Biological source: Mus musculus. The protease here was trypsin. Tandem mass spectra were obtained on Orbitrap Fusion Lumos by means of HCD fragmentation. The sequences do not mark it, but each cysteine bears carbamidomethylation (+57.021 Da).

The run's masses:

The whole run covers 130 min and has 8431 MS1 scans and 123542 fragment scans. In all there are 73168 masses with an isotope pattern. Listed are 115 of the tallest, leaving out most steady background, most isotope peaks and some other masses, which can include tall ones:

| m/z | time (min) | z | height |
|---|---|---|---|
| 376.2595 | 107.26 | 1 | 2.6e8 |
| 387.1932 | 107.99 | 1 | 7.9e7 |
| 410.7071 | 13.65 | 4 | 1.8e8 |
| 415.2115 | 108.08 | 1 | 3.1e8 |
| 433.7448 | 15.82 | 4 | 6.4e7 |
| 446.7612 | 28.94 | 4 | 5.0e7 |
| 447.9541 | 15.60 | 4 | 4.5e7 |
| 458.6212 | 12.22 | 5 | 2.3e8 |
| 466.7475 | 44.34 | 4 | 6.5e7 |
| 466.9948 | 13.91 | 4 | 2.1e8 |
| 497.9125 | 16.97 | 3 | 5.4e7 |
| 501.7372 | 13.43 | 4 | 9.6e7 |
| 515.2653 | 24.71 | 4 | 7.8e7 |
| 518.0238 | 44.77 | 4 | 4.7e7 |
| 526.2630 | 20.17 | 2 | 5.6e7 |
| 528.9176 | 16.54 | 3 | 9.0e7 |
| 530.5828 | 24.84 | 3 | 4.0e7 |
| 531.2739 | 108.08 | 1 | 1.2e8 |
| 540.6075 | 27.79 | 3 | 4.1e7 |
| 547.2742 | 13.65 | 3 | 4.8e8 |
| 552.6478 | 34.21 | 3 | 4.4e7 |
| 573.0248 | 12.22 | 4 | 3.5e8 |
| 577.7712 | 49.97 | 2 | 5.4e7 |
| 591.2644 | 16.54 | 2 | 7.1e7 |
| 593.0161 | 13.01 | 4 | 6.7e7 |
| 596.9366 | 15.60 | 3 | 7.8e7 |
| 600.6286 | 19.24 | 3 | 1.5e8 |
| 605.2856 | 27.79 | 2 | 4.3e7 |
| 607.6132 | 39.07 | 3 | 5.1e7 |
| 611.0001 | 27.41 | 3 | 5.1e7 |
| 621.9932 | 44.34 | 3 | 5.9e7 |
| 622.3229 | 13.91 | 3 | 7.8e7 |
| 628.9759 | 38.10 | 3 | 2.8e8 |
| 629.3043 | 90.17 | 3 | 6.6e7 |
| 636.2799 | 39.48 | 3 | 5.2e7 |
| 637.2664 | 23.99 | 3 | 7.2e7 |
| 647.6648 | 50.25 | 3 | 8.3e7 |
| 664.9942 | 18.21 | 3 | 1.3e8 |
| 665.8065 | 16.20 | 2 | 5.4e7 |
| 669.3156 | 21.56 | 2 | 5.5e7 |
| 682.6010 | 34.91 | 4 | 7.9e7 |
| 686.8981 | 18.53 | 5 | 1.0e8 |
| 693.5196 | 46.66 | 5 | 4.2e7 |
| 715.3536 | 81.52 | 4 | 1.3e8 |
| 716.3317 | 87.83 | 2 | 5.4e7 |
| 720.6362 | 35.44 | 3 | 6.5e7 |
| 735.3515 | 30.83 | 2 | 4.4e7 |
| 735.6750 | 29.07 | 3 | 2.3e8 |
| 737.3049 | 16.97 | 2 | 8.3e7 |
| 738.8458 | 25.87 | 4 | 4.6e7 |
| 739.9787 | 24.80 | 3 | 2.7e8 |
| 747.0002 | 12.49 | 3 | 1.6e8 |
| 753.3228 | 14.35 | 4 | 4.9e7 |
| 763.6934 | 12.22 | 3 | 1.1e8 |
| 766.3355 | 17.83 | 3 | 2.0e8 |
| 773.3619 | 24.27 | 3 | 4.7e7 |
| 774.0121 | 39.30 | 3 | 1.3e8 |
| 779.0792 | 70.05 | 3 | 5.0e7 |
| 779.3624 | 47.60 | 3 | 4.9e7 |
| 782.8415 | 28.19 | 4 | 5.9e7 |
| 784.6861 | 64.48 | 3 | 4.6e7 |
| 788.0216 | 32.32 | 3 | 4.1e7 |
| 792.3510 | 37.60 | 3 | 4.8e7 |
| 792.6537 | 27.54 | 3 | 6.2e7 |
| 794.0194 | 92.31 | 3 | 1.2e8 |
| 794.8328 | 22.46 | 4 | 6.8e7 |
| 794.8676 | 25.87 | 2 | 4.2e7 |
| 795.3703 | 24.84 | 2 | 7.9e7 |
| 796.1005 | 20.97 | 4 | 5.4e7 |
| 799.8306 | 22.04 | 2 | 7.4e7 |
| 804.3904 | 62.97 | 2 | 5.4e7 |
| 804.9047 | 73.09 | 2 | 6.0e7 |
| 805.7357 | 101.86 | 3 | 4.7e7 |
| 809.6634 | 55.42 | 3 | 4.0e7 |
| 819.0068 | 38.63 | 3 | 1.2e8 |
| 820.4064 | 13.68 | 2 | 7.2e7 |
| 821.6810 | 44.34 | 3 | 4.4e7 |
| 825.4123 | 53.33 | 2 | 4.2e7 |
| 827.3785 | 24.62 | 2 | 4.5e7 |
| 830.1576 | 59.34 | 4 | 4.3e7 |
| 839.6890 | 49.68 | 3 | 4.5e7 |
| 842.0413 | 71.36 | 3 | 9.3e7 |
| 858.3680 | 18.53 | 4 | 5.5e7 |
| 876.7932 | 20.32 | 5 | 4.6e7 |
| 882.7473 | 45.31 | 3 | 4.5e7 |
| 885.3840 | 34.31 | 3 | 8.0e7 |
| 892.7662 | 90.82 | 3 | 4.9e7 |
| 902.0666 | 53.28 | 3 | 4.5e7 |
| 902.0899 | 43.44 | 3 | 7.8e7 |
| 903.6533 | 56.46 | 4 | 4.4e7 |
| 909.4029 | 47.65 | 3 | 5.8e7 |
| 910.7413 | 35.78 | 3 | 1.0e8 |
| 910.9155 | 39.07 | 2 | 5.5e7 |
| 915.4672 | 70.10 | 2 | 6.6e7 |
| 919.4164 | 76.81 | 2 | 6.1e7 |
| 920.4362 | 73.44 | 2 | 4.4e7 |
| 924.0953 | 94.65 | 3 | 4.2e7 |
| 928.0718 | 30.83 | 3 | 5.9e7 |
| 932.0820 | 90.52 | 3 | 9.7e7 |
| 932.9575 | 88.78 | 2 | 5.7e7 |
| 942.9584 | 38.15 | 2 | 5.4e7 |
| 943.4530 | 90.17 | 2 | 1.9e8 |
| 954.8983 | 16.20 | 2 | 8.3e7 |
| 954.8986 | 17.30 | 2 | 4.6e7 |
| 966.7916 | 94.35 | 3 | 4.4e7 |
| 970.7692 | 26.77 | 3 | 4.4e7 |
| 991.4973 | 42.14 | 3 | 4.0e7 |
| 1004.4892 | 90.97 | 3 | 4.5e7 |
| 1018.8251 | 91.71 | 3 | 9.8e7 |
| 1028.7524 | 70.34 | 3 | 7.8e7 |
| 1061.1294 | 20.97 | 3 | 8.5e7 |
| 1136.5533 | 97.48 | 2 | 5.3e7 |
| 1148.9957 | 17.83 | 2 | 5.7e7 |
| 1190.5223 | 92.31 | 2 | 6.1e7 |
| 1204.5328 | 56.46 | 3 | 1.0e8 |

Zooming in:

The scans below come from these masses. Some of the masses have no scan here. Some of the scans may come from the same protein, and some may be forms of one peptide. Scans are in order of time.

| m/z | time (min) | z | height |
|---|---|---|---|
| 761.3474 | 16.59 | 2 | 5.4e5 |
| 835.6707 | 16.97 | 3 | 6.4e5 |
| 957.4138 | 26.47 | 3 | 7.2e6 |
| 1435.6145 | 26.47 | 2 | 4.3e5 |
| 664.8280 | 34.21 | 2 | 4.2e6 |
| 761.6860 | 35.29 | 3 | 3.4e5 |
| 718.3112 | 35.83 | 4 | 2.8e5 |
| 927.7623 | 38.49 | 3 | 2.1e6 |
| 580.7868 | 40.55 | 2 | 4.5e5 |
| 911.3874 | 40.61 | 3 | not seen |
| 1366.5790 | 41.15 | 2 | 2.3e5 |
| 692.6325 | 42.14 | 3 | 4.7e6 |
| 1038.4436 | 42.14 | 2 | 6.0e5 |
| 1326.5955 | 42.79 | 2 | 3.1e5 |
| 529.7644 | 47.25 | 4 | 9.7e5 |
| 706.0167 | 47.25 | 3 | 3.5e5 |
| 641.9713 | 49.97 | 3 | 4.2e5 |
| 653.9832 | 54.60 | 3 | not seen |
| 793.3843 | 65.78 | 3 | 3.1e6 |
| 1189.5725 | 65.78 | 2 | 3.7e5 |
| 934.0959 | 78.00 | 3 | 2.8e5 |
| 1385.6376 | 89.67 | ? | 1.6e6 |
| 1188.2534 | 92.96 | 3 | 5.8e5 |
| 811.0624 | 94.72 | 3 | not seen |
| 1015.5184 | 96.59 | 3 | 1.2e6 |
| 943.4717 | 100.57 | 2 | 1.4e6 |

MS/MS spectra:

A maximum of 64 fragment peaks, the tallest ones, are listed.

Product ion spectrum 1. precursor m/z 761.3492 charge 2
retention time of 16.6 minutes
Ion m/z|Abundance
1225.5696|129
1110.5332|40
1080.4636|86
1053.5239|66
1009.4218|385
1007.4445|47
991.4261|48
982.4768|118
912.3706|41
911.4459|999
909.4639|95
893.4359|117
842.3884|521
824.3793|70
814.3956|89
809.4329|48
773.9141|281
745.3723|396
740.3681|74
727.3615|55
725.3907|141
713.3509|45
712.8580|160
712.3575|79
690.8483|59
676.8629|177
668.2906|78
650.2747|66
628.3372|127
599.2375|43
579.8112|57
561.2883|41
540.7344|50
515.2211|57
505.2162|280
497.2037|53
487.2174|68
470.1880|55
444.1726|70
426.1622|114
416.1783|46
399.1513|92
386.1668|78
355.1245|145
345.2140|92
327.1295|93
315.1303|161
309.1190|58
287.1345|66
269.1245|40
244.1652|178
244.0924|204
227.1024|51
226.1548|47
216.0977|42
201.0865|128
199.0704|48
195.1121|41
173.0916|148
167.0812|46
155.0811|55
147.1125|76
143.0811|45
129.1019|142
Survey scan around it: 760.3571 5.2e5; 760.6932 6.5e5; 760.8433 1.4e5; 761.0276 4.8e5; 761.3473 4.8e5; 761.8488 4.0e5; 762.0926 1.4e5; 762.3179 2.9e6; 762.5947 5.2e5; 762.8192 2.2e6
Putative peptide: unidentified

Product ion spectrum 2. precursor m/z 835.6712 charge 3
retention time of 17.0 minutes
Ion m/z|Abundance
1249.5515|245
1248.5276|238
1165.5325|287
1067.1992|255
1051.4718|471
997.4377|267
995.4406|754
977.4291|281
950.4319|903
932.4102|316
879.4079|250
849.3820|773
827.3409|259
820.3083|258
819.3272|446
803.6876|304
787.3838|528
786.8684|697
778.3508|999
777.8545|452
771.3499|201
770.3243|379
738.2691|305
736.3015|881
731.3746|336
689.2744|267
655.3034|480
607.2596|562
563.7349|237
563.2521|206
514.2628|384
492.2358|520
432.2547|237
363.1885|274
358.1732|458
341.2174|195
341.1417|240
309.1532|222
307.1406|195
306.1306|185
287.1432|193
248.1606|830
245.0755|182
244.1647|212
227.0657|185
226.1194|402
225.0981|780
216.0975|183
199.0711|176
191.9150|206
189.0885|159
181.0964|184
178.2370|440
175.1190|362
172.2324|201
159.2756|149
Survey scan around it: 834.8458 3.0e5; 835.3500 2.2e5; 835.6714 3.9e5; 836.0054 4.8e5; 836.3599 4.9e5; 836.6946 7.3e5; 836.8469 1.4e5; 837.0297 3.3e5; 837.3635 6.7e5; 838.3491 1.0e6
Putative peptide: HSGFSTSDHS(ph)TANTPQDYSGNSK, about even, 40%; HSGFSTSDHSTANT(ph)PQDYSGNSK, less likely, 35%; HSGFSTSDHST(ph)ANTPQDYSGNSK, less likely, 15%; another sequence or form, less likely, 10%
The doubt is over which residue is modified.
Identified fragments for the leading candidate: 225.10 [b2] | 492.24 [y5] | 563.73 [b11-H3PO4^2] | 655.30 [y6] | 770.32 [y7] | 819.33 [b8] | 977.43 [y9-H2O] | 995.44 [y9]

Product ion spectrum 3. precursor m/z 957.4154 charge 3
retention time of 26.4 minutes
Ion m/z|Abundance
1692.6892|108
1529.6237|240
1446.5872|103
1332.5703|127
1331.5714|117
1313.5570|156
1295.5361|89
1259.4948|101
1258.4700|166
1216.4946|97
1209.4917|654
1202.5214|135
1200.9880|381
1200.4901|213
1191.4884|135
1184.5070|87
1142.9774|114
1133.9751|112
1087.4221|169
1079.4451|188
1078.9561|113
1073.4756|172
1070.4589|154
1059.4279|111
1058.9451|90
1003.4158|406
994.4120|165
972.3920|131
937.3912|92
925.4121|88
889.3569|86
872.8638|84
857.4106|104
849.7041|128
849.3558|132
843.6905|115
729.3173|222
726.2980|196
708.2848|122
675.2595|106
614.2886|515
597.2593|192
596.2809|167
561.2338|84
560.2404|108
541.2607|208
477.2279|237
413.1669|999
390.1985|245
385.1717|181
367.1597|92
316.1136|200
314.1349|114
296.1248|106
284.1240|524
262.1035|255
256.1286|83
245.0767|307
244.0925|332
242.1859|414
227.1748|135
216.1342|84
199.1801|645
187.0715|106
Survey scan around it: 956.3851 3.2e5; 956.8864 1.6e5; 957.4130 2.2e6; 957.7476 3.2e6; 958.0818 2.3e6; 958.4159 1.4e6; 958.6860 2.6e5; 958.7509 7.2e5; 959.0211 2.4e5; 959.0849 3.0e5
Putative peptide: LLKPGEEPSEYT(ph)DEEDTKDHSKQD, more likely than not, 65%; LLKPGEEPS(ph)EYTDEEDTKDHSKQD, less likely, 35%
The doubt is over which residue is modified.
Identified fragments for the leading candidate: 187.07 [internal-GE] | 199.18 [a2] | 216.13 [internal-SK] | 227.17 [b2] | 242.19 [internal-LK] | 244.09 [y2-H2O] | 245.08 [y2-NH3] | 262.10 [y2] | 284.12 [internal-PGE] | 296.12 [internal-EPS-H2O] | 314.13 [internal-EPS] | 316.11 [internal-GEE] | 390.20 [y3] | 413.17 [internal-PGEE] | 477.23 [y4] | 596.28 [y5-H2O] | 597.26 [y5-NH3] | 614.29 [y5] | 729.32 [y6] | 857.41 [y7] | 1003.42 [y17-H3PO4^2] | 1073.48 [y9] | 1184.51 [y10-H2O] | 1202.52 [y10] | 1209.49 [y21-H3PO4^2] | 1258.47 [y21^2] | 1313.56 [y11-H2O] | 1331.57 [y11] | 1332.57 [y11 M+1] | 1446.59 [y12] | 1529.62 [y13-H3PO4] | 1692.69 [y14-H3PO4]

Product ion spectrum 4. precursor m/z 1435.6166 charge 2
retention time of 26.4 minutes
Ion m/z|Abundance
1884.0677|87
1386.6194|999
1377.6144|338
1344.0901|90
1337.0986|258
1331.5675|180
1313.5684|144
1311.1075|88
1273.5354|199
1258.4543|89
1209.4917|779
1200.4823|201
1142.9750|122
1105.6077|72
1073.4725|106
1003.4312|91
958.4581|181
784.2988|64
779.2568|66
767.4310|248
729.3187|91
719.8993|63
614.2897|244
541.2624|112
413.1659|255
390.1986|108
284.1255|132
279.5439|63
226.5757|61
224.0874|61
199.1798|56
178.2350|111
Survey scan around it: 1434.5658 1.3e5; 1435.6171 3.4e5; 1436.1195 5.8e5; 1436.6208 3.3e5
Putative peptide: LLKPGEEPS(ph)EYTDEEDTKDHSKQD, more likely than not, 70%; LLKPGEEPSEYT(ph)DEEDTKDHSKQD, less likely, 15%
The doubt is over which residue is modified.
Identified fragments for the leading candidate: 199.18 [a2] | 284.13 [internal-PGE] | 390.20 [y3] | 413.17 [internal-PGEE] | 614.29 [y5] | 729.32 [y6] | 767.43 [b7] | 958.46 [y8] | 1209.49 [y21-H3PO4^2] | 1273.54 [y22-H3PO4^2] | 1313.57 [y11-H2O] | 1331.57 [y11] | 1386.62 [p-H3PO4^2]

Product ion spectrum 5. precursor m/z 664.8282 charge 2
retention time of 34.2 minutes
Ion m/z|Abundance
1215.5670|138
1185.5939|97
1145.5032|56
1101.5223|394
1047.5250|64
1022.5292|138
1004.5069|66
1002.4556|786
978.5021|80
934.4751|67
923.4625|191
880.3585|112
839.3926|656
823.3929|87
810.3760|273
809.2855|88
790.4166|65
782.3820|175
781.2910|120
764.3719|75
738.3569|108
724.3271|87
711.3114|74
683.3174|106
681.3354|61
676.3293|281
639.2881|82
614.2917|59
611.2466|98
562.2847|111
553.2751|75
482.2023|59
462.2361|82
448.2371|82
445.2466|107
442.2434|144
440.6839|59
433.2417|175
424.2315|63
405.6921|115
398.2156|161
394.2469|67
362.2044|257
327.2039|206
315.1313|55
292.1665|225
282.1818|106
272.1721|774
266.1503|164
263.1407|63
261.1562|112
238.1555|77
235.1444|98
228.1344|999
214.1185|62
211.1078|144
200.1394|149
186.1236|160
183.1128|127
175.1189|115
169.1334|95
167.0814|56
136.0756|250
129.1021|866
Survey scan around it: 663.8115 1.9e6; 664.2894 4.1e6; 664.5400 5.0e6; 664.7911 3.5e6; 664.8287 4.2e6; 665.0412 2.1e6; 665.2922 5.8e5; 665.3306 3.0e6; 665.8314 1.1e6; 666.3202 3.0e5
Putative peptide: INVYYNEATGGK, almost certain, 99%
Identified fragments: 129.10 [y1-H2O] | 136.08 [Imm-Y] | 186.12 [y2-H2O] | 200.14 [a2] | 211.11 [b2-NH3] | 214.12 [internal-NV] | 228.13 [b2] | 235.14 [internal-VY-CO] | 261.16 [y3] | 263.14 [internal-VY] | 315.13 [internal-NEA] | 327.20 [b3] | 362.20 [y4] | 433.24 [y5] | 562.28 [y6] | 676.33 [y7] | 839.39 [y8] | 1002.46 [y9] | 1101.52 [y10] | 1215.57 [y11]

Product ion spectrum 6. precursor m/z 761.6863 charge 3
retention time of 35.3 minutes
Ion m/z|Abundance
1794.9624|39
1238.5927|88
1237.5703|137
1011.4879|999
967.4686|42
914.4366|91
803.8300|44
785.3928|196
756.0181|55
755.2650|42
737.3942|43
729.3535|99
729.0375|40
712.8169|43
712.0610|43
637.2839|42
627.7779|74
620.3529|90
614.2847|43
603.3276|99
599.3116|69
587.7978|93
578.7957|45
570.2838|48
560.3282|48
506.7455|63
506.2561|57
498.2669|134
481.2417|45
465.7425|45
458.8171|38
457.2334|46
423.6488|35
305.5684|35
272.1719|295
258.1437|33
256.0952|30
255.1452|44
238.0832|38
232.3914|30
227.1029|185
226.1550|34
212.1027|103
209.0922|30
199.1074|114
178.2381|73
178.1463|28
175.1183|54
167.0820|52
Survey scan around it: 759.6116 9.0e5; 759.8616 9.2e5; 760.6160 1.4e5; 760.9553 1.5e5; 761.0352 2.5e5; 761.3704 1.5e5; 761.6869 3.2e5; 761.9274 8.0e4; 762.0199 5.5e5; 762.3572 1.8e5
Putative peptide: EGS(ph)PKKQPNPEPEWTPEPR, almost certain, 99%
Identified fragments: 175.12 [y1] | 199.11 [internal-TP] | 209.09 [internal-PE-H2O] | 212.10 [internal-PN] | 226.16 [internal-PK] | 227.10 [internal-PE] | 255.15 [y2-NH3] | 256.10 [b3-H3PO4] | 272.17 [y2] | 481.24 [b5-H3PO4] | 498.27 [y4] | 587.80 [b11-H3PO4^2] | 599.31 [y5] | 627.78 [b11-H2O^2] | 737.39 [b7-H3PO4] | 756.02 [p-NH3^3] | 785.39 [y6] | 914.44 [y7] | 1011.49 [y8] | 1237.57 [y10]

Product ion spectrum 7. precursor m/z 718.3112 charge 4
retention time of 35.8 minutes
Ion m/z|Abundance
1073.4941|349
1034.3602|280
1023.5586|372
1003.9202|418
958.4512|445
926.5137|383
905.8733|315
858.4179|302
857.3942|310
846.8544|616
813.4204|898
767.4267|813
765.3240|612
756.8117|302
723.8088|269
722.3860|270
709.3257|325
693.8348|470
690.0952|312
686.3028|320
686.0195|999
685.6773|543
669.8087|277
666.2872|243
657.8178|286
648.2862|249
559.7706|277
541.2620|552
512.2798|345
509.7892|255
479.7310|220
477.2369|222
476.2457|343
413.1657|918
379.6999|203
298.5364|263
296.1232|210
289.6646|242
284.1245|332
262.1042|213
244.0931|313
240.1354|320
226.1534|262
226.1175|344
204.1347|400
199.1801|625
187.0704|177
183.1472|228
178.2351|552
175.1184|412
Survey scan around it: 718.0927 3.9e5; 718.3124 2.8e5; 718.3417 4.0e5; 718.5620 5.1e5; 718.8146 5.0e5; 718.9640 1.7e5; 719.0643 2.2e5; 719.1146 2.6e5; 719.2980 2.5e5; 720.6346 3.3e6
Putative peptide: LLKPGEEPSEYT(ph)DEEDTKDHSKQD, more likely than not, 70%; LLKPGEEPSEY(ph)TDEEDTKDHSKQD, less likely, 10%; LLKPGEEPS(ph)EYTDEEDTKDHSKQD, less likely, 5%
The doubt is over which residue is modified.
Identified fragments for the leading candidate: 199.18 [a2] | 244.09 [y2-H2O] | 262.10 [y2] | 284.12 [internal-PGE] | 413.17 [internal-PGEE] | 477.24 [y4] | 479.73 [y8^2] | 666.29 [y11^2] | 723.81 [y12^2] | 765.32 [y13-H3PO4^2] | 767.43 [b7] | 846.85 [y14-H3PO4^2] | 857.39 [y7] | 958.45 [y8] | 1073.49 [y9]

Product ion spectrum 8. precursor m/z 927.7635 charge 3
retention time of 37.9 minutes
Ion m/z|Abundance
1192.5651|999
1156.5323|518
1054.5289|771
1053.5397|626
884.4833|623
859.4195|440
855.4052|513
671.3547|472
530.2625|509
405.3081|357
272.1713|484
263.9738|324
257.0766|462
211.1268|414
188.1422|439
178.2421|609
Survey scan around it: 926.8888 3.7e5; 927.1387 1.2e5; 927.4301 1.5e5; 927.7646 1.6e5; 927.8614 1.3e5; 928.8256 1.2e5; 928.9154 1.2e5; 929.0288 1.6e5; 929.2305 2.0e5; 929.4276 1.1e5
Putative peptide: KQAEDTISNASSQLSS(ph)PPTSPQSSPR as its M+1 isotope, less likely, 25%; KQAEDTISNASSQLS(ph)SPPTSPQSSPR as its M+1 isotope, less likely, 15%; KQAEDTIS(ph)NASSQLSSPPTSPQSSPR as its M+1 isotope, less likely, 5%; KQAEDTISNASS(ph)QLSSPPTSPQSSPR as its M+1 isotope, less likely, 5%; another sequence or form, about even, 50%
The doubt is over which residue is modified.
Identified fragments for the leading candidate: 272.17 [y2] | 671.35 [y6] | 855.41 [b8-H2O] | 859.42 [y8] | 1053.54 [y10]

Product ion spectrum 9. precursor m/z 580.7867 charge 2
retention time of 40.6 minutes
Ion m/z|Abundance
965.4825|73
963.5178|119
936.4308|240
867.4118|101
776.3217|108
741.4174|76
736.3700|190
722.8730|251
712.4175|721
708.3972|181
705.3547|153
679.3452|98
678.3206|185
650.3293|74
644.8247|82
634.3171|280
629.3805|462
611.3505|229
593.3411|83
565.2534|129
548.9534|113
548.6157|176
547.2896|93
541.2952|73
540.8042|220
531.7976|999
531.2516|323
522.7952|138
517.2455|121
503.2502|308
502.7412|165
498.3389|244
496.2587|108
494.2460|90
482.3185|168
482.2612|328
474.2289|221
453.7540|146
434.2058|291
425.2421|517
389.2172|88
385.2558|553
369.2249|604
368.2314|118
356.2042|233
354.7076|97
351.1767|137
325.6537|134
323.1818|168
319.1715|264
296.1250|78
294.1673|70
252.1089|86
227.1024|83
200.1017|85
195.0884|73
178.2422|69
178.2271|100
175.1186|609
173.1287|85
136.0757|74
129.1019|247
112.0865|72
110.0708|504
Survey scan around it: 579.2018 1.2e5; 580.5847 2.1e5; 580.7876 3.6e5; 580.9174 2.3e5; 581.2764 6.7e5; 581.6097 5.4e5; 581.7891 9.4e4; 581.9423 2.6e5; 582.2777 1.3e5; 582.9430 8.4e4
Putative peptide: VGGHT(ph)MLPIR, almost certain, 99%
Identified fragments: 110.07 [Imm-H] | 112.09 [Imm-R-NH3] | 129.10 [a2] | 175.12 [y1] | 195.09 [internal-GH] | 252.11 [internal-GGH] | 323.18 [a4] | 351.18 [b4] | 368.23 [y3-NH3] | 385.26 [y3] | 425.24 [y7-H3PO4^2] | 453.75 [y8-H3PO4^2] | 474.23 [y7^2] | 482.26 [y9-H3PO4^2] | 498.34 [y4] | 502.74 [y8^2] | 531.25 [y9^2] | 531.80 [p-H3PO4^2] | 565.25 [b6-H3PO4] | 629.38 [y5] | 712.42 [y6-H3PO4] | 776.32 [b7] | 963.52 [y9-H3PO4]

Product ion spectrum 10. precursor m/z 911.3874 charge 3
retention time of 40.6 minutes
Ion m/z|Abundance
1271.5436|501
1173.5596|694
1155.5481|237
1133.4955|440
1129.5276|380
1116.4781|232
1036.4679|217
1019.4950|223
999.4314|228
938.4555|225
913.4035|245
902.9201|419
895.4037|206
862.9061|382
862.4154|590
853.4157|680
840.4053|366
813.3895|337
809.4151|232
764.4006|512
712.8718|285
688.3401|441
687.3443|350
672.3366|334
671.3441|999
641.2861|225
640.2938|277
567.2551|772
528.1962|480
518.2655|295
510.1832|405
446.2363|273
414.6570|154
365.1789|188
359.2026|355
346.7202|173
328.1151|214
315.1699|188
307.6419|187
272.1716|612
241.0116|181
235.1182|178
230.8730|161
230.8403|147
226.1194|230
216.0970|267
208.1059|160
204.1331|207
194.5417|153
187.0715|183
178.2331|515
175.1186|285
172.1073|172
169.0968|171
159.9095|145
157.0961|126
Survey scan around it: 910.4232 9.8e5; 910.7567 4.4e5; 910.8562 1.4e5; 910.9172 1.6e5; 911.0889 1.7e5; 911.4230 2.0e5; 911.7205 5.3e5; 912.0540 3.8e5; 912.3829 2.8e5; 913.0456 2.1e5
Putative peptide: QAEDTISNASSQLSS(ph)PPTS(ph)PQSSPR, about even, 45%; QAEDTISNASSQLS(ph)SPPTS(ph)PQSSPR, less likely, 20%; QAEDTISNASSQLSS(ph)PPT(ph)SPQSSPR, less likely, 5%; QAEDTISNAS(ph)SQLSSPPTS(ph)PQSSPR, less likely, 5%; another sequence or form, less likely, 25%
The doubt is over which residue is modified.
Identified fragments for the leading candidate: 172.11 [a2] | 175.12 [y1] | 272.17 [y2] | 359.20 [y3] | 446.24 [y4] | 518.27 [y10-H3PO4^2] | 528.20 [b5-NH3] | 567.26 [y10^2] | 640.29 [b6-H2O] | 671.34 [y6] | 938.46 [y9-H3PO4] | 999.43 [b10-H2O] | 1116.48 [y10-NH3] | 1133.50 [y10]

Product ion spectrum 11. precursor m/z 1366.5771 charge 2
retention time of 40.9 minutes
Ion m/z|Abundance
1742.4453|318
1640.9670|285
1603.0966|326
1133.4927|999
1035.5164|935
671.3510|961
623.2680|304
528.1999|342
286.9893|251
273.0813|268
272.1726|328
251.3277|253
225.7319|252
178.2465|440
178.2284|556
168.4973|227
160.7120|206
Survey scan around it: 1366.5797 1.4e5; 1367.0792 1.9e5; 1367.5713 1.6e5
Putative peptide: QAEDTISNASSQLSS(ph)PPTS(ph)PQSSPR, less likely, 30%; QAEDTIS(ph)NASSQLSSPPTS(ph)PQSSPR, less likely, 5%; QAEDTISNAS(ph)SQLSSPPTS(ph)PQSSPR, less likely, 5%; QAEDTISNASS(ph)QLSSPPTS(ph)PQSSPR, less likely, 5%; another sequence or form, about even, 55%
The doubt is over which residue is modified.
Identified fragments for the leading candidate: 272.17 [y2] | 528.20 [b5-NH3] | 671.35 [y6] | 1035.52 [y10-H3PO4] | 1133.49 [y10]

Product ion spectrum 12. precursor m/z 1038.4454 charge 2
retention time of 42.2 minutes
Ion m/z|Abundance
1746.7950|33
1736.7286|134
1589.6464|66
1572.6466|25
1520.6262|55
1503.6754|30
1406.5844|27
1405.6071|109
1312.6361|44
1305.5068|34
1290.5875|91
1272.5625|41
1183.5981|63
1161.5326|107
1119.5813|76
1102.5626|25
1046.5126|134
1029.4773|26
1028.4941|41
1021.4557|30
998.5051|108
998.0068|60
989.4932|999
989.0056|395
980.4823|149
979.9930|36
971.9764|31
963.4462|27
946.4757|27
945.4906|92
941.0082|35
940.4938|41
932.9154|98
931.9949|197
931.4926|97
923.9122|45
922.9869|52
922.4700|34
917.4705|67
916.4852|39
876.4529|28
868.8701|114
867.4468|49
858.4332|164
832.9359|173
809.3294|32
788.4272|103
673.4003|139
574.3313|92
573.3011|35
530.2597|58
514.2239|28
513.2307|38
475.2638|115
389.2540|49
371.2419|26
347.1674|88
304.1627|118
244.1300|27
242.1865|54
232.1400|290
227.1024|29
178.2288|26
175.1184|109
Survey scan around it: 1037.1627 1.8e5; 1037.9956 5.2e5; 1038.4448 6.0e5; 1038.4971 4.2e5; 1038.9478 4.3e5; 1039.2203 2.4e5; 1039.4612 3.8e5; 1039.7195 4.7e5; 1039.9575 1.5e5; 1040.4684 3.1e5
Putative peptide: LKFS(ph)DDEDEEDVVKDGR, almost certain, 99%
Identified fragments: 175.12 [y1] | 232.14 [y2] | 242.19 [b2] | 347.17 [y3] | 371.24 [b3-H2O] | 389.25 [b3] | 475.26 [y4] | 573.30 [b5-H3PO4] | 574.33 [y5] | 673.40 [y6] | 788.43 [y7] | 868.87 [y15-H3PO4^2] | 917.47 [y8] | 932.92 [y16-H3PO4^2] | 1028.49 [y9-H2O] | 1029.48 [y9-NH3] | 1046.51 [y9] | 1161.53 [y10] | 1272.56 [y11-H2O] | 1290.59 [y11] | 1305.51 [b11-H3PO4] | 1405.61 [y12] | 1520.63 [y13] | 1589.65 [y14-H3PO4] | 1736.73 [y15-H3PO4]

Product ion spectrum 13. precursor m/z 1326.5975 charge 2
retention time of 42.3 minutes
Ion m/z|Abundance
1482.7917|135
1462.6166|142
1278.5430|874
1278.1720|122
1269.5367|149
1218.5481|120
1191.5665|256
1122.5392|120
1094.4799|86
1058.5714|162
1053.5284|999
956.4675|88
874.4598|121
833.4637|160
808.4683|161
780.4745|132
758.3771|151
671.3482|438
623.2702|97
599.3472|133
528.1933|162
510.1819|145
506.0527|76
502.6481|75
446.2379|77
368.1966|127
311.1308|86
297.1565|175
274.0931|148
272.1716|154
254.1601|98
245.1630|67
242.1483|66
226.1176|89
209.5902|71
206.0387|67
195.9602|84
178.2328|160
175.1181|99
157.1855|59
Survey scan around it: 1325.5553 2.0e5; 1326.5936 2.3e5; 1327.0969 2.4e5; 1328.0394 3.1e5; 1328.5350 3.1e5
Putative peptide: QAEDTISNASSQLSS(ph)PPTSPQSSPR, highly likely, 85%; another sequence or form, less likely, 15%
Identified fragments: 175.12 [y1] | 254.16 [y2-H2O] | 272.17 [y2] | 311.13 [b3-H2O] | 446.24 [y4] | 528.19 [b5-NH3] | 671.35 [y6] | 758.38 [y7] | 956.47 [y9] | 1053.53 [y10] | 1122.54 [y11-H3PO4]

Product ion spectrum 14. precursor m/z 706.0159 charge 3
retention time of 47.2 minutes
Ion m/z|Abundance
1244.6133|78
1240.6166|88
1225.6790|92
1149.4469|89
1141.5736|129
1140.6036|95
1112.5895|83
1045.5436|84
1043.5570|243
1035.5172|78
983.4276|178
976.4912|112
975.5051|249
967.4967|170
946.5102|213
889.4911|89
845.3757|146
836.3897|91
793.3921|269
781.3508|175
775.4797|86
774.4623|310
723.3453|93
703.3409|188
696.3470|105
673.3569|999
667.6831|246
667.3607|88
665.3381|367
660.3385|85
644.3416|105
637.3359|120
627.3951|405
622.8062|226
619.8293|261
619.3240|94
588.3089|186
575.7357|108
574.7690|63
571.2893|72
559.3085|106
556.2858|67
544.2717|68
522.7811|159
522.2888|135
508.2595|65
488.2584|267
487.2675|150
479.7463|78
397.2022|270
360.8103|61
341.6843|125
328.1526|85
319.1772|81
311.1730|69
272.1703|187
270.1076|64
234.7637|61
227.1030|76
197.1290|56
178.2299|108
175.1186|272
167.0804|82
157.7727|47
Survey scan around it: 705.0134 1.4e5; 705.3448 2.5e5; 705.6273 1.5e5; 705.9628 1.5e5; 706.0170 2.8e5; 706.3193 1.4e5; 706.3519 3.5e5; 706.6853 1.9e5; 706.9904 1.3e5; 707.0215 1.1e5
Putative peptide: IEREHQIS(ph)PGDFPNLKR, almost certain, 99%
Identified fragments: 175.12 [y1] | 270.11 [internal-PGD] | 397.20 [b6^2] | 488.26 [b8-H3PO4^2] | 522.29 [y9^2] | 622.81 [b11-H3PO4^2] | 627.40 [y5] | 665.34 [b5] | 673.36 [p-H3PO4^3] | 696.35 [b12-H3PO4^2] | 774.46 [y6] | 793.39 [b6] | 889.49 [y7] | 946.51 [y8] | 975.51 [b8-H3PO4] | 1043.56 [y9] | 1112.59 [y10-H3PO4] | 1225.68 [y11-H3PO4] | 1244.61 [b11-H3PO4]

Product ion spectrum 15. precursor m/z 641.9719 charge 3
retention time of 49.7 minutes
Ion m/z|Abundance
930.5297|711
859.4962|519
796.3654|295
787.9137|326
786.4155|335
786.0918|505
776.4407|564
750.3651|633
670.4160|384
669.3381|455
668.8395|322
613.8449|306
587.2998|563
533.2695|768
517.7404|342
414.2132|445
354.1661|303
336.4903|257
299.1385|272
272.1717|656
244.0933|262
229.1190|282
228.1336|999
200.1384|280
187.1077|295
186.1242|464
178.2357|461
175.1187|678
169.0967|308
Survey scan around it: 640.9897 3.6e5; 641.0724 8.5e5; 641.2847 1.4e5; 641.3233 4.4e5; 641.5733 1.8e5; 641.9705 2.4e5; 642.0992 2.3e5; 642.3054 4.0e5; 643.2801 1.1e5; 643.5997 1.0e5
Putative peptide: INVYYNEAT(ph)GGKYVPR, almost certain, 99%
Identified fragments: 175.12 [y1] | 186.12 [y3^2] | 200.14 [a2] | 228.13 [b2] | 244.09 [internal-NE] | 272.17 [y2] | 587.30 [y11-H3PO4^2] | 668.84 [y12-H3PO4^2] | 669.34 [y12-H3PO4^2 M+1] | 750.37 [y13-H3PO4^2] | 776.44 [y7]

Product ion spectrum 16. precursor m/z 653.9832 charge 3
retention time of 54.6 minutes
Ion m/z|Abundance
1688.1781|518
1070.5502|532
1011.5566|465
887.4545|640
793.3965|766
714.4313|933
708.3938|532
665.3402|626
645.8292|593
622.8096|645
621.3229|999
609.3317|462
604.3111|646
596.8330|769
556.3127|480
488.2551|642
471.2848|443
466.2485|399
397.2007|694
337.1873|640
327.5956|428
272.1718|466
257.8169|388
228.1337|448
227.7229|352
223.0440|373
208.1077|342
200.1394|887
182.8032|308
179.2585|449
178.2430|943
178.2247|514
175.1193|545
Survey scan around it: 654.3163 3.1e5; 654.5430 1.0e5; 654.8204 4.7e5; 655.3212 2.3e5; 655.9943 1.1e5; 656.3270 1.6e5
Compared with scan 14, this peptide measures about 156.10 Da lighter. Shared peaks include scan 14's b5, b6 and b6^2. Moved by the same mass: scan 14's y5 to 471.28 (y4 here), y9 to 887.45 (y8 here).
Putative peptide: IEREHQIS(ph)PGDFPNLK, highly likely, 90%
Identified fragments: 397.20 [b6^2] | 471.28 [y4] | 488.26 [b8-H3PO4^2] | 621.32 [p-H3PO4^3] | 622.81 [b11-H3PO4^2] | 665.34 [b5] | 793.40 [b6] | 887.45 [y8]

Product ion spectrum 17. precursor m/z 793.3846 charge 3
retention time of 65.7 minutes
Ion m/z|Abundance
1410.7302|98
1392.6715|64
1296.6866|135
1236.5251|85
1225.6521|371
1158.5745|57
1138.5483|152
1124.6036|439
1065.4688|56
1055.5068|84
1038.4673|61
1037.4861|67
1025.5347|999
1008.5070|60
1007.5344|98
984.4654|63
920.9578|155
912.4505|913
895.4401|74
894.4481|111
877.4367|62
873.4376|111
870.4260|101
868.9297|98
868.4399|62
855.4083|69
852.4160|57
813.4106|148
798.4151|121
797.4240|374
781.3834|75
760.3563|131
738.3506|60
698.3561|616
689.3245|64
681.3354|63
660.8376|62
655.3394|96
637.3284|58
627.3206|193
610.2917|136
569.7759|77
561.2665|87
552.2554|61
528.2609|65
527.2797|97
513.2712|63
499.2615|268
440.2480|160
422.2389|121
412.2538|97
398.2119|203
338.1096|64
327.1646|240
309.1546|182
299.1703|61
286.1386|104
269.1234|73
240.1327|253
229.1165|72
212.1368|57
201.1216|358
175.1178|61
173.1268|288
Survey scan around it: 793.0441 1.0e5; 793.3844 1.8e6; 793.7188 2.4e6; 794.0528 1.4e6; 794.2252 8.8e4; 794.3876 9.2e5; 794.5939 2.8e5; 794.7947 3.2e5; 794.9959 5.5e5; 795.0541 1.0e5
Putative peptide: SLGS(ph)LSQGSANATVLDVAQTGGHK, more likely than not, 65%; S(ph)LGSLSQGSANATVLDVAQTGGHK, less likely, 30%
The doubt is over which residue is modified.
Identified fragments for the leading candidate: 173.13 [a2] | 201.12 [b2] | 229.12 [internal-LD] | 240.13 [b3-H2O] | 286.14 [internal-DVA] | 299.17 [internal-VAQ] | 327.16 [b4-H3PO4] | 338.11 [internal-LGS(ph)] | 398.21 [y4] | 440.25 [b5-H3PO4] | 499.26 [y5] | 513.27 [y10^2] | 527.28 [b6-H3PO4] | 610.29 [y6-NH3] | 627.32 [y6] | 655.34 [b7-H3PO4] | 681.34 [y7-NH3] | 698.36 [y7] | 797.42 [y8] | 813.41 [y17^2] | 868.44 [y18-H2O^2] | 868.93 [y18-NH3^2] | 870.43 [b10-H3PO4] | 877.44 [y18^2] | 894.45 [y9-H2O] | 912.45 [y9] | 920.96 [y19^2] | 984.47 [b11-H3PO4] | 1008.51 [y10-NH3] | 1025.53 [y10] | 1055.51 [b12-H3PO4] | 1124.60 [y11] | 1225.65 [y12] | 1236.53 [b13-H2O] | 1296.69 [y13] | 1410.73 [y14]

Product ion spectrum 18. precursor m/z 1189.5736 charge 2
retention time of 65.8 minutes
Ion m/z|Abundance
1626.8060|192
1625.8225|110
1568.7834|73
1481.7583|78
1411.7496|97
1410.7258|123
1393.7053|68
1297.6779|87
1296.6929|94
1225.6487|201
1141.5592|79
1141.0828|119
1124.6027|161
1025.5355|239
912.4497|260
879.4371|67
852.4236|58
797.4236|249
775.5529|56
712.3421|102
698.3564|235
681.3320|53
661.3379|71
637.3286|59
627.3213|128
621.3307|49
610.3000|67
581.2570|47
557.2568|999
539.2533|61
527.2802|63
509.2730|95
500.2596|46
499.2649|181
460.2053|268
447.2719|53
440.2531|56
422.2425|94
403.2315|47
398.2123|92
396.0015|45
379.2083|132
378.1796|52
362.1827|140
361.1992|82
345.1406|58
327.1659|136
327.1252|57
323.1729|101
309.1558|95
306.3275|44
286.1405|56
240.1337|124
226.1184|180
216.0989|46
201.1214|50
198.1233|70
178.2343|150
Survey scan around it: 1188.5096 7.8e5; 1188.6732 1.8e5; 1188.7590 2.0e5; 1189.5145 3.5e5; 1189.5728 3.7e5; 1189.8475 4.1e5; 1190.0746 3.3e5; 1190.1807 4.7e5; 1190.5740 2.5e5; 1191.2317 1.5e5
Putative peptide: SLGS(ph)LSQGSANATVLDVAQTGGHK, more likely than not, 65%; SLGSLS(ph)QGSANATVLDVAQTGGHK, less likely, 25%; S(ph)LGSLSQGSANATVLDVAQTGGHK, less likely, 5%
The doubt is over which residue is modified.
Identified fragments for the leading candidate: 201.12 [b2] | 216.10 [internal-SQ] | 240.13 [b3-H2O] | 286.14 [internal-DVA] | 327.17 [b4-H3PO4] | 398.21 [y4] | 440.25 [b5-H3PO4] | 499.26 [y5] | 527.28 [b6-H3PO4] | 610.30 [y6-NH3] | 627.32 [y6] | 681.33 [y7-NH3] | 698.36 [y7] | 797.42 [y8] | 912.45 [y9] | 1025.54 [y10] | 1124.60 [y11] | 1225.65 [y12] | 1296.69 [y13] | 1393.71 [y14-NH3] | 1410.73 [y14] | 1481.76 [y15] | 1568.78 [y16] | 1625.82 [y17]

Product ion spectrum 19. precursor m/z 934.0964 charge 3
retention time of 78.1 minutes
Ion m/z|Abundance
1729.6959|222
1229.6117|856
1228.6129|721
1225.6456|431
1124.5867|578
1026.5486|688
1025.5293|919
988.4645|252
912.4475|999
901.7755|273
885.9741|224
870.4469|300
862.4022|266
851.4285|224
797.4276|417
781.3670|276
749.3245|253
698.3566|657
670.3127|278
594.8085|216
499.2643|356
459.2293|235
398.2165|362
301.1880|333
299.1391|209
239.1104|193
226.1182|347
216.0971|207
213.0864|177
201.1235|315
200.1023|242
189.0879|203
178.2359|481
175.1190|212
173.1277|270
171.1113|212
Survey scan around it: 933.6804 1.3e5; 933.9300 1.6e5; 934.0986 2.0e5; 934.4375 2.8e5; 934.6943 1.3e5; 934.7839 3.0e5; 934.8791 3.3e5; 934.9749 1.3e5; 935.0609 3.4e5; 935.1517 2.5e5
Putative peptide: WRS(ph)LGS(ph)LSQGSANATVLDVAQTGGHK, less likely, 35%; WRS(ph)LGSLS(ph)QGSANATVLDVAQTGGHK, less likely, 10%; WRS(ph)LGSLSQGS(ph)ANATVLDVAQTGGHK, less likely, 10%; WRSLGS(ph)LS(ph)QGSANATVLDVAQTGGHK, less likely, 10%; another sequence or form, less likely, 35%
The doubt is over which residue is modified.
Identified fragments for the leading candidate: 216.10 [internal-GSA] | 398.22 [y4] | 499.26 [y5] | 698.36 [y7] | 749.32 [b6-H3PO4] | 797.43 [y8] | 862.40 [b7-H3PO4] | 912.45 [y9] | 1025.53 [y10] | 1124.59 [y11] | 1225.65 [y12]

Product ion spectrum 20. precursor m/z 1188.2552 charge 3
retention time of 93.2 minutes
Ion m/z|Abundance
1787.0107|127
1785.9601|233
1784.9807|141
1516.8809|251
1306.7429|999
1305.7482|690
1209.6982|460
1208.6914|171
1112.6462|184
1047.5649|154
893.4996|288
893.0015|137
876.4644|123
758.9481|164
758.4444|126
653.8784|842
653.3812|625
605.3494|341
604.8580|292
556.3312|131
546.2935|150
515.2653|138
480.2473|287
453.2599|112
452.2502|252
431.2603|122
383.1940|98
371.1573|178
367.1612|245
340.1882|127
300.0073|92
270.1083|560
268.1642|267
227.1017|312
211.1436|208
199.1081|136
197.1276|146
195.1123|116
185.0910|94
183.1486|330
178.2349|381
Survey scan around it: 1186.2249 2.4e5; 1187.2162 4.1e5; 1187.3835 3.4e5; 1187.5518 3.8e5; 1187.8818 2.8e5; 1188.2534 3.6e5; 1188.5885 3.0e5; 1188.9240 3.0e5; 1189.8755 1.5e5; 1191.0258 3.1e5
Putative peptide: GIPLPT(ph)GDT(ph)SPEPELLPGDPLPPPKEVIN(deam)GNIK, more likely than not, 80%; GIPLPT(ph)GDTS(ph)PEPELLPGDPLPPPKEVINGNIK as its M+1 isotope, less likely, 5%; GIPLPTGDT(ph)S(ph)PEPELLPGDPLPPPKEVINGNIK as its M+1 isotope, less likely, 5%
Identified fragments for the leading candidate: 183.15 [internal-IP-CO] | 195.11 [internal-PP] | 211.14 [internal-IP] | 268.16 [b3] | 270.11 [internal-PGD] | 340.19 [internal-PEL] | 367.16 [internal-PGDP] | 383.19 [internal-LPGD] | 431.26 [y4] | 452.25 [internal-PPKE] | 480.25 [internal-PGDPL] | 546.29 [y5] | 605.35 [y11^2] | 653.88 [y12^2] | 758.44 [y7] | 758.95 [y14^2] | 893.50 [y17^2] | 1112.65 [y10] | 1209.70 [y11] | 1306.74 [y12] | 1516.88 [y14] | 1785.96 [y17]

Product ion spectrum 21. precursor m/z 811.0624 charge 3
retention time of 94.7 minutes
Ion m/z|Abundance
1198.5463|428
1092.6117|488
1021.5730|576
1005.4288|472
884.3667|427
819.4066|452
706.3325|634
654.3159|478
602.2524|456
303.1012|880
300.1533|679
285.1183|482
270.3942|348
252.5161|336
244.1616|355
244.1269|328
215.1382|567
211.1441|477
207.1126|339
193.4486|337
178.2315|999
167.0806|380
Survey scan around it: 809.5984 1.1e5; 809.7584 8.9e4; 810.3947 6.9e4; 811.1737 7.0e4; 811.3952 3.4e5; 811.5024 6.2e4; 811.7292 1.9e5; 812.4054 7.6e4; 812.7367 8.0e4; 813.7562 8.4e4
Putative peptide: (ac)-MELGELLYNKSEYIETASGNK, highly likely, 90%
Identified fragments: 244.13 [y2-NH3] | 300.15 [internal-ELG] | 303.10 [b2] | 602.25 [b5] | 706.33 [y7] | 819.41 [y8] | 1198.55 [y11]

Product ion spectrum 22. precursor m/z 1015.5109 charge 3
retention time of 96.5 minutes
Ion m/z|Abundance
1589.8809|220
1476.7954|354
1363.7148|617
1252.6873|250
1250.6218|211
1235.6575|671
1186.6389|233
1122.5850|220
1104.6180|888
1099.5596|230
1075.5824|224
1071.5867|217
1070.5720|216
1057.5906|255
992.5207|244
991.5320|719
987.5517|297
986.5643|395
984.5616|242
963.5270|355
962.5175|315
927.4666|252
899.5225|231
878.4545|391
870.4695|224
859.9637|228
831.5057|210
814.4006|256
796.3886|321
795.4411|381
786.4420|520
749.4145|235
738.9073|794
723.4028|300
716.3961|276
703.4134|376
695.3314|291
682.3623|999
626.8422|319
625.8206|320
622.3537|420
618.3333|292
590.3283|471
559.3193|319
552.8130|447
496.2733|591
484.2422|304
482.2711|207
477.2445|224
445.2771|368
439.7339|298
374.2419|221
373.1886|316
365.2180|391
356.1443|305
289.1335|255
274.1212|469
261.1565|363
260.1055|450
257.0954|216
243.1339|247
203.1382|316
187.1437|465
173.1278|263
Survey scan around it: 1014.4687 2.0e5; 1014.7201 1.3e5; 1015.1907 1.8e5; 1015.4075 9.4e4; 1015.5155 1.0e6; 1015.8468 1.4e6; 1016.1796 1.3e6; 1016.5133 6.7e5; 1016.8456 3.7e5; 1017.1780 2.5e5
Putative peptide: ICKPLHELIMQLLEET(ph)PEEKQTTIA, more likely than not, 75%; ICKPLHELIMQLLEETPEEKQT(ph)TIA, less likely, 15%; ICKPLHELIMQLLEETPEEKQTT(ph)IA, less likely, 10%
The doubt is over which residue is modified.
Identified fragments for the leading candidate: 203.14 [y2] | 243.13 [internal-EL] | 260.11 [internal-MQ] | 274.12 [b2] | 289.13 [internal-CK] | 356.14 [internal-PEE] | 373.19 [internal-IMQ] | 439.73 [b7^2] | 477.24 [internal-PLHE] | 496.27 [b8^2] | 552.81 [b9^2] | 590.33 [internal-PLHEL] | 618.33 [b10^2] | 682.36 [b11^2] | 703.41 [internal-PLHELI] | 738.91 [b12^2] | 749.41 [b6] | 786.44 [b13-H2O^2] | 795.44 [b13^2] | 859.96 [b14^2] | 878.45 [b7] | 991.53 [b8] | 1099.56 [y10-H3PO4] | 1104.62 [b9] | 1235.66 [b10] | 1363.71 [b11] | 1476.80 [b12] | 1589.88 [b13]
Likely also present: TVPPAVTGVTFLSGGQSEEEASINLNAINK [z=3] - 261.16 [y2] | 445.28 [y4] | 559.32 [y5] | 723.40 [b8] | 899.52 [y8] | 986.56 [y9] | 1057.59 [y10] | 1186.64 [y11]

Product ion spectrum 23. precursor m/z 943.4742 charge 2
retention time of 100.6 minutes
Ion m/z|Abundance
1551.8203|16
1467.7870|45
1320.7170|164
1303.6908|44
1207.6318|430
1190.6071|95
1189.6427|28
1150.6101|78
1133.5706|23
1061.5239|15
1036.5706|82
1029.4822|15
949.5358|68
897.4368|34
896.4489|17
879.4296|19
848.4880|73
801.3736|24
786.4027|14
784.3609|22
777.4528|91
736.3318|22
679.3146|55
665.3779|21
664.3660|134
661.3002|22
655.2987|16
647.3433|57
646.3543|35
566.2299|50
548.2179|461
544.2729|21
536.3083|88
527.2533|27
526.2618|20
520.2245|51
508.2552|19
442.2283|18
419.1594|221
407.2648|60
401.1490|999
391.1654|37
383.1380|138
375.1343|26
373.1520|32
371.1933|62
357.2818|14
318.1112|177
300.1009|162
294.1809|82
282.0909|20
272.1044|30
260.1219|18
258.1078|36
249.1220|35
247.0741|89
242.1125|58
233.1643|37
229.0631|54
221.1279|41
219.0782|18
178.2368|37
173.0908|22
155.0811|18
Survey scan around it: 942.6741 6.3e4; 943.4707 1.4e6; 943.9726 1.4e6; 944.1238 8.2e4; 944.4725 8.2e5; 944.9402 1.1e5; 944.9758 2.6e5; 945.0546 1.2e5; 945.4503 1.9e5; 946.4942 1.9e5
Putative peptide: (fo)-MSATFIGNSTAIQELFK, highly likely, 90%
Identified fragments: 155.08 [internal-AT-H2O] | 173.09 [internal-AT] | 219.08 [a2] | 221.13 [internal-TF-CO] | 229.06 [b2-H2O] | 242.11 [internal-SAT-H2O] | 247.07 [b2] | 249.12 [internal-TF] | 258.11 [internal-QE] | 260.12 [internal-SAT] | 294.18 [y2] | 300.10 [b3-H2O] | 318.11 [b3] | 371.19 [internal-IQE] | 391.17 [a4] | 401.15 [b4-H2O] | 407.26 [y3] | 419.16 [b4] | 442.23 [internal-AIQE] | 536.31 [y4] | 548.22 [b5-H2O] | 566.23 [b5] | 646.35 [y5-H2O] | 647.34 [y5-NH3] | 661.30 [b6-H2O] | 664.37 [y5] | 679.31 [b6] | 736.33 [b7] | 777.45 [y6] | 848.49 [y7] | 949.54 [y8] | 1036.57 [y9] | 1150.61 [y10] | 1190.61 [y11-NH3] | 1207.63 [y11] | 1303.69 [y12-NH3] | 1320.72 [y12] | 1467.79 [y13]

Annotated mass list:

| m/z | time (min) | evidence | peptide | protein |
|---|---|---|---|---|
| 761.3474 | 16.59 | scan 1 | unknown | - |
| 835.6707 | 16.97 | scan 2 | HSGFSTSDHS(ph)TANTPQDYSGNSK (site uncertain) | Mtmr7 |
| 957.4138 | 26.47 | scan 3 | LLKPGEEPSEYT(ph)DEEDTKDHSKQD (site uncertain) | Pgrmc2 |
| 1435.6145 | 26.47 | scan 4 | LLKPGEEPS(ph)EYTDEEDTKDHSKQD (site uncertain) | Pgrmc2 |
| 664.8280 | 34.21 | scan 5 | INVYYNEATGGK | Tubb4b |
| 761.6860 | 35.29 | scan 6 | EGS(ph)PKKQPNPEPEWTPEPR | Prrc2b |
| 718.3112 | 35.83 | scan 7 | LLKPGEEPSEYT(ph)DEEDTKDHSKQD (site uncertain) | Pgrmc2 |
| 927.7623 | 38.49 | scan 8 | KQAEDTISNASSQLSS(ph)PPTSPQSSPR as its M+1 isotope (only a guess) | Rapgef2, if the peptide is right |
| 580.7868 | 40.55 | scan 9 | VGGHT(ph)MLPIR | Ntrk3 (or a close relative) |
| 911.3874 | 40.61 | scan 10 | QAEDTISNASSQLSS(ph)PPTS(ph)PQSSPR (only a guess) | Rapgef2, if the peptide is right |
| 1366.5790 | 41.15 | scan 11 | QAEDTISNASSQLSS(ph)PPTS(ph)PQSSPR (only a guess) | Rapgef2, if the peptide is right |
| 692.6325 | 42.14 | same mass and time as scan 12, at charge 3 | LKFS(ph)DDEDEEDVVKDGR | Prrc2b |
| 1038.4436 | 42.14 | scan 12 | LKFS(ph)DDEDEEDVVKDGR | Prrc2b |
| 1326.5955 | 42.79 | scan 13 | QAEDTISNASSQLSS(ph)PPTSPQSSPR | Rapgef2 |
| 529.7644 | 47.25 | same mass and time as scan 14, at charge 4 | IEREHQIS(ph)PGDFPNLKR | Ehd3 |
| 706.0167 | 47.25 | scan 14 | IEREHQIS(ph)PGDFPNLKR | Ehd3 |
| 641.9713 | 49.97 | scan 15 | INVYYNEAT(ph)GGKYVPR | Tubb4b |
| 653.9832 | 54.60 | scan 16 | IEREHQIS(ph)PGDFPNLK | Ehd3 |
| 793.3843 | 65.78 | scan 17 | SLGS(ph)LSQGSANATVLDVAQTGGHK (site uncertain) | Rapgef2 |
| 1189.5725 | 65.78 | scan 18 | SLGS(ph)LSQGSANATVLDVAQTGGHK (site uncertain) | Rapgef2 |
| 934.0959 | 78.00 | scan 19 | WRS(ph)LGS(ph)LSQGSANATVLDVAQTGGHK (only a guess) | Rapgef2, if the peptide is right |
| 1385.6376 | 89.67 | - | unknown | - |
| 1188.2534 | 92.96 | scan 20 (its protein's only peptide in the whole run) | GIPLPT(ph)GDT(ph)SPEPELLPGDPLPPPKEVIN(deam)GNIK (modification uncertain) | Eif3g (rests on one peptide) |
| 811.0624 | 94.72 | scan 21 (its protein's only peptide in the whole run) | (ac)-MELGELLYNKSEYIETASGNK | Dctn5 (rests on one peptide) |
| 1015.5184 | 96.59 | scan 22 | ICKPLHELIMQLLEET(ph)PEEKQTTIA (site uncertain) | Pafah1b2 |
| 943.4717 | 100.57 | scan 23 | (fo)-MSATFIGNSTAIQELFK | Tubb4b (or a close relative) |

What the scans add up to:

- Scans 5, 15 and 23: 3 peptides of Tubulin beta-4B chain (Tubb4b, P68372). These scans cover residues 47-62 and 363-379 of its 445 residues. 1 of the peptides could also come from a close relative.
- Scans 6 and 12: 2 peptides of Proline-rich coiled-coil 2B (Prrc2b, F8WHT3). These scans cover residues 384-400 and 922-940 of its 2230 residues.
- Scans 13, 17 and 18: 2 peptides of Rap guanine nucleotide exchange factor 2 (Rapgef2, Q8CHG7). These scans cover residues 930-953 and 1101-1125 of its 1496 residues. Scans 8, 10, 11 and 19 may belong here too.
- Scans 14 and 16: 2 peptides of EH domain-containing protein 3 (Ehd3, Q9QXY6). These scans cover residues 342-358 of its 535 residues.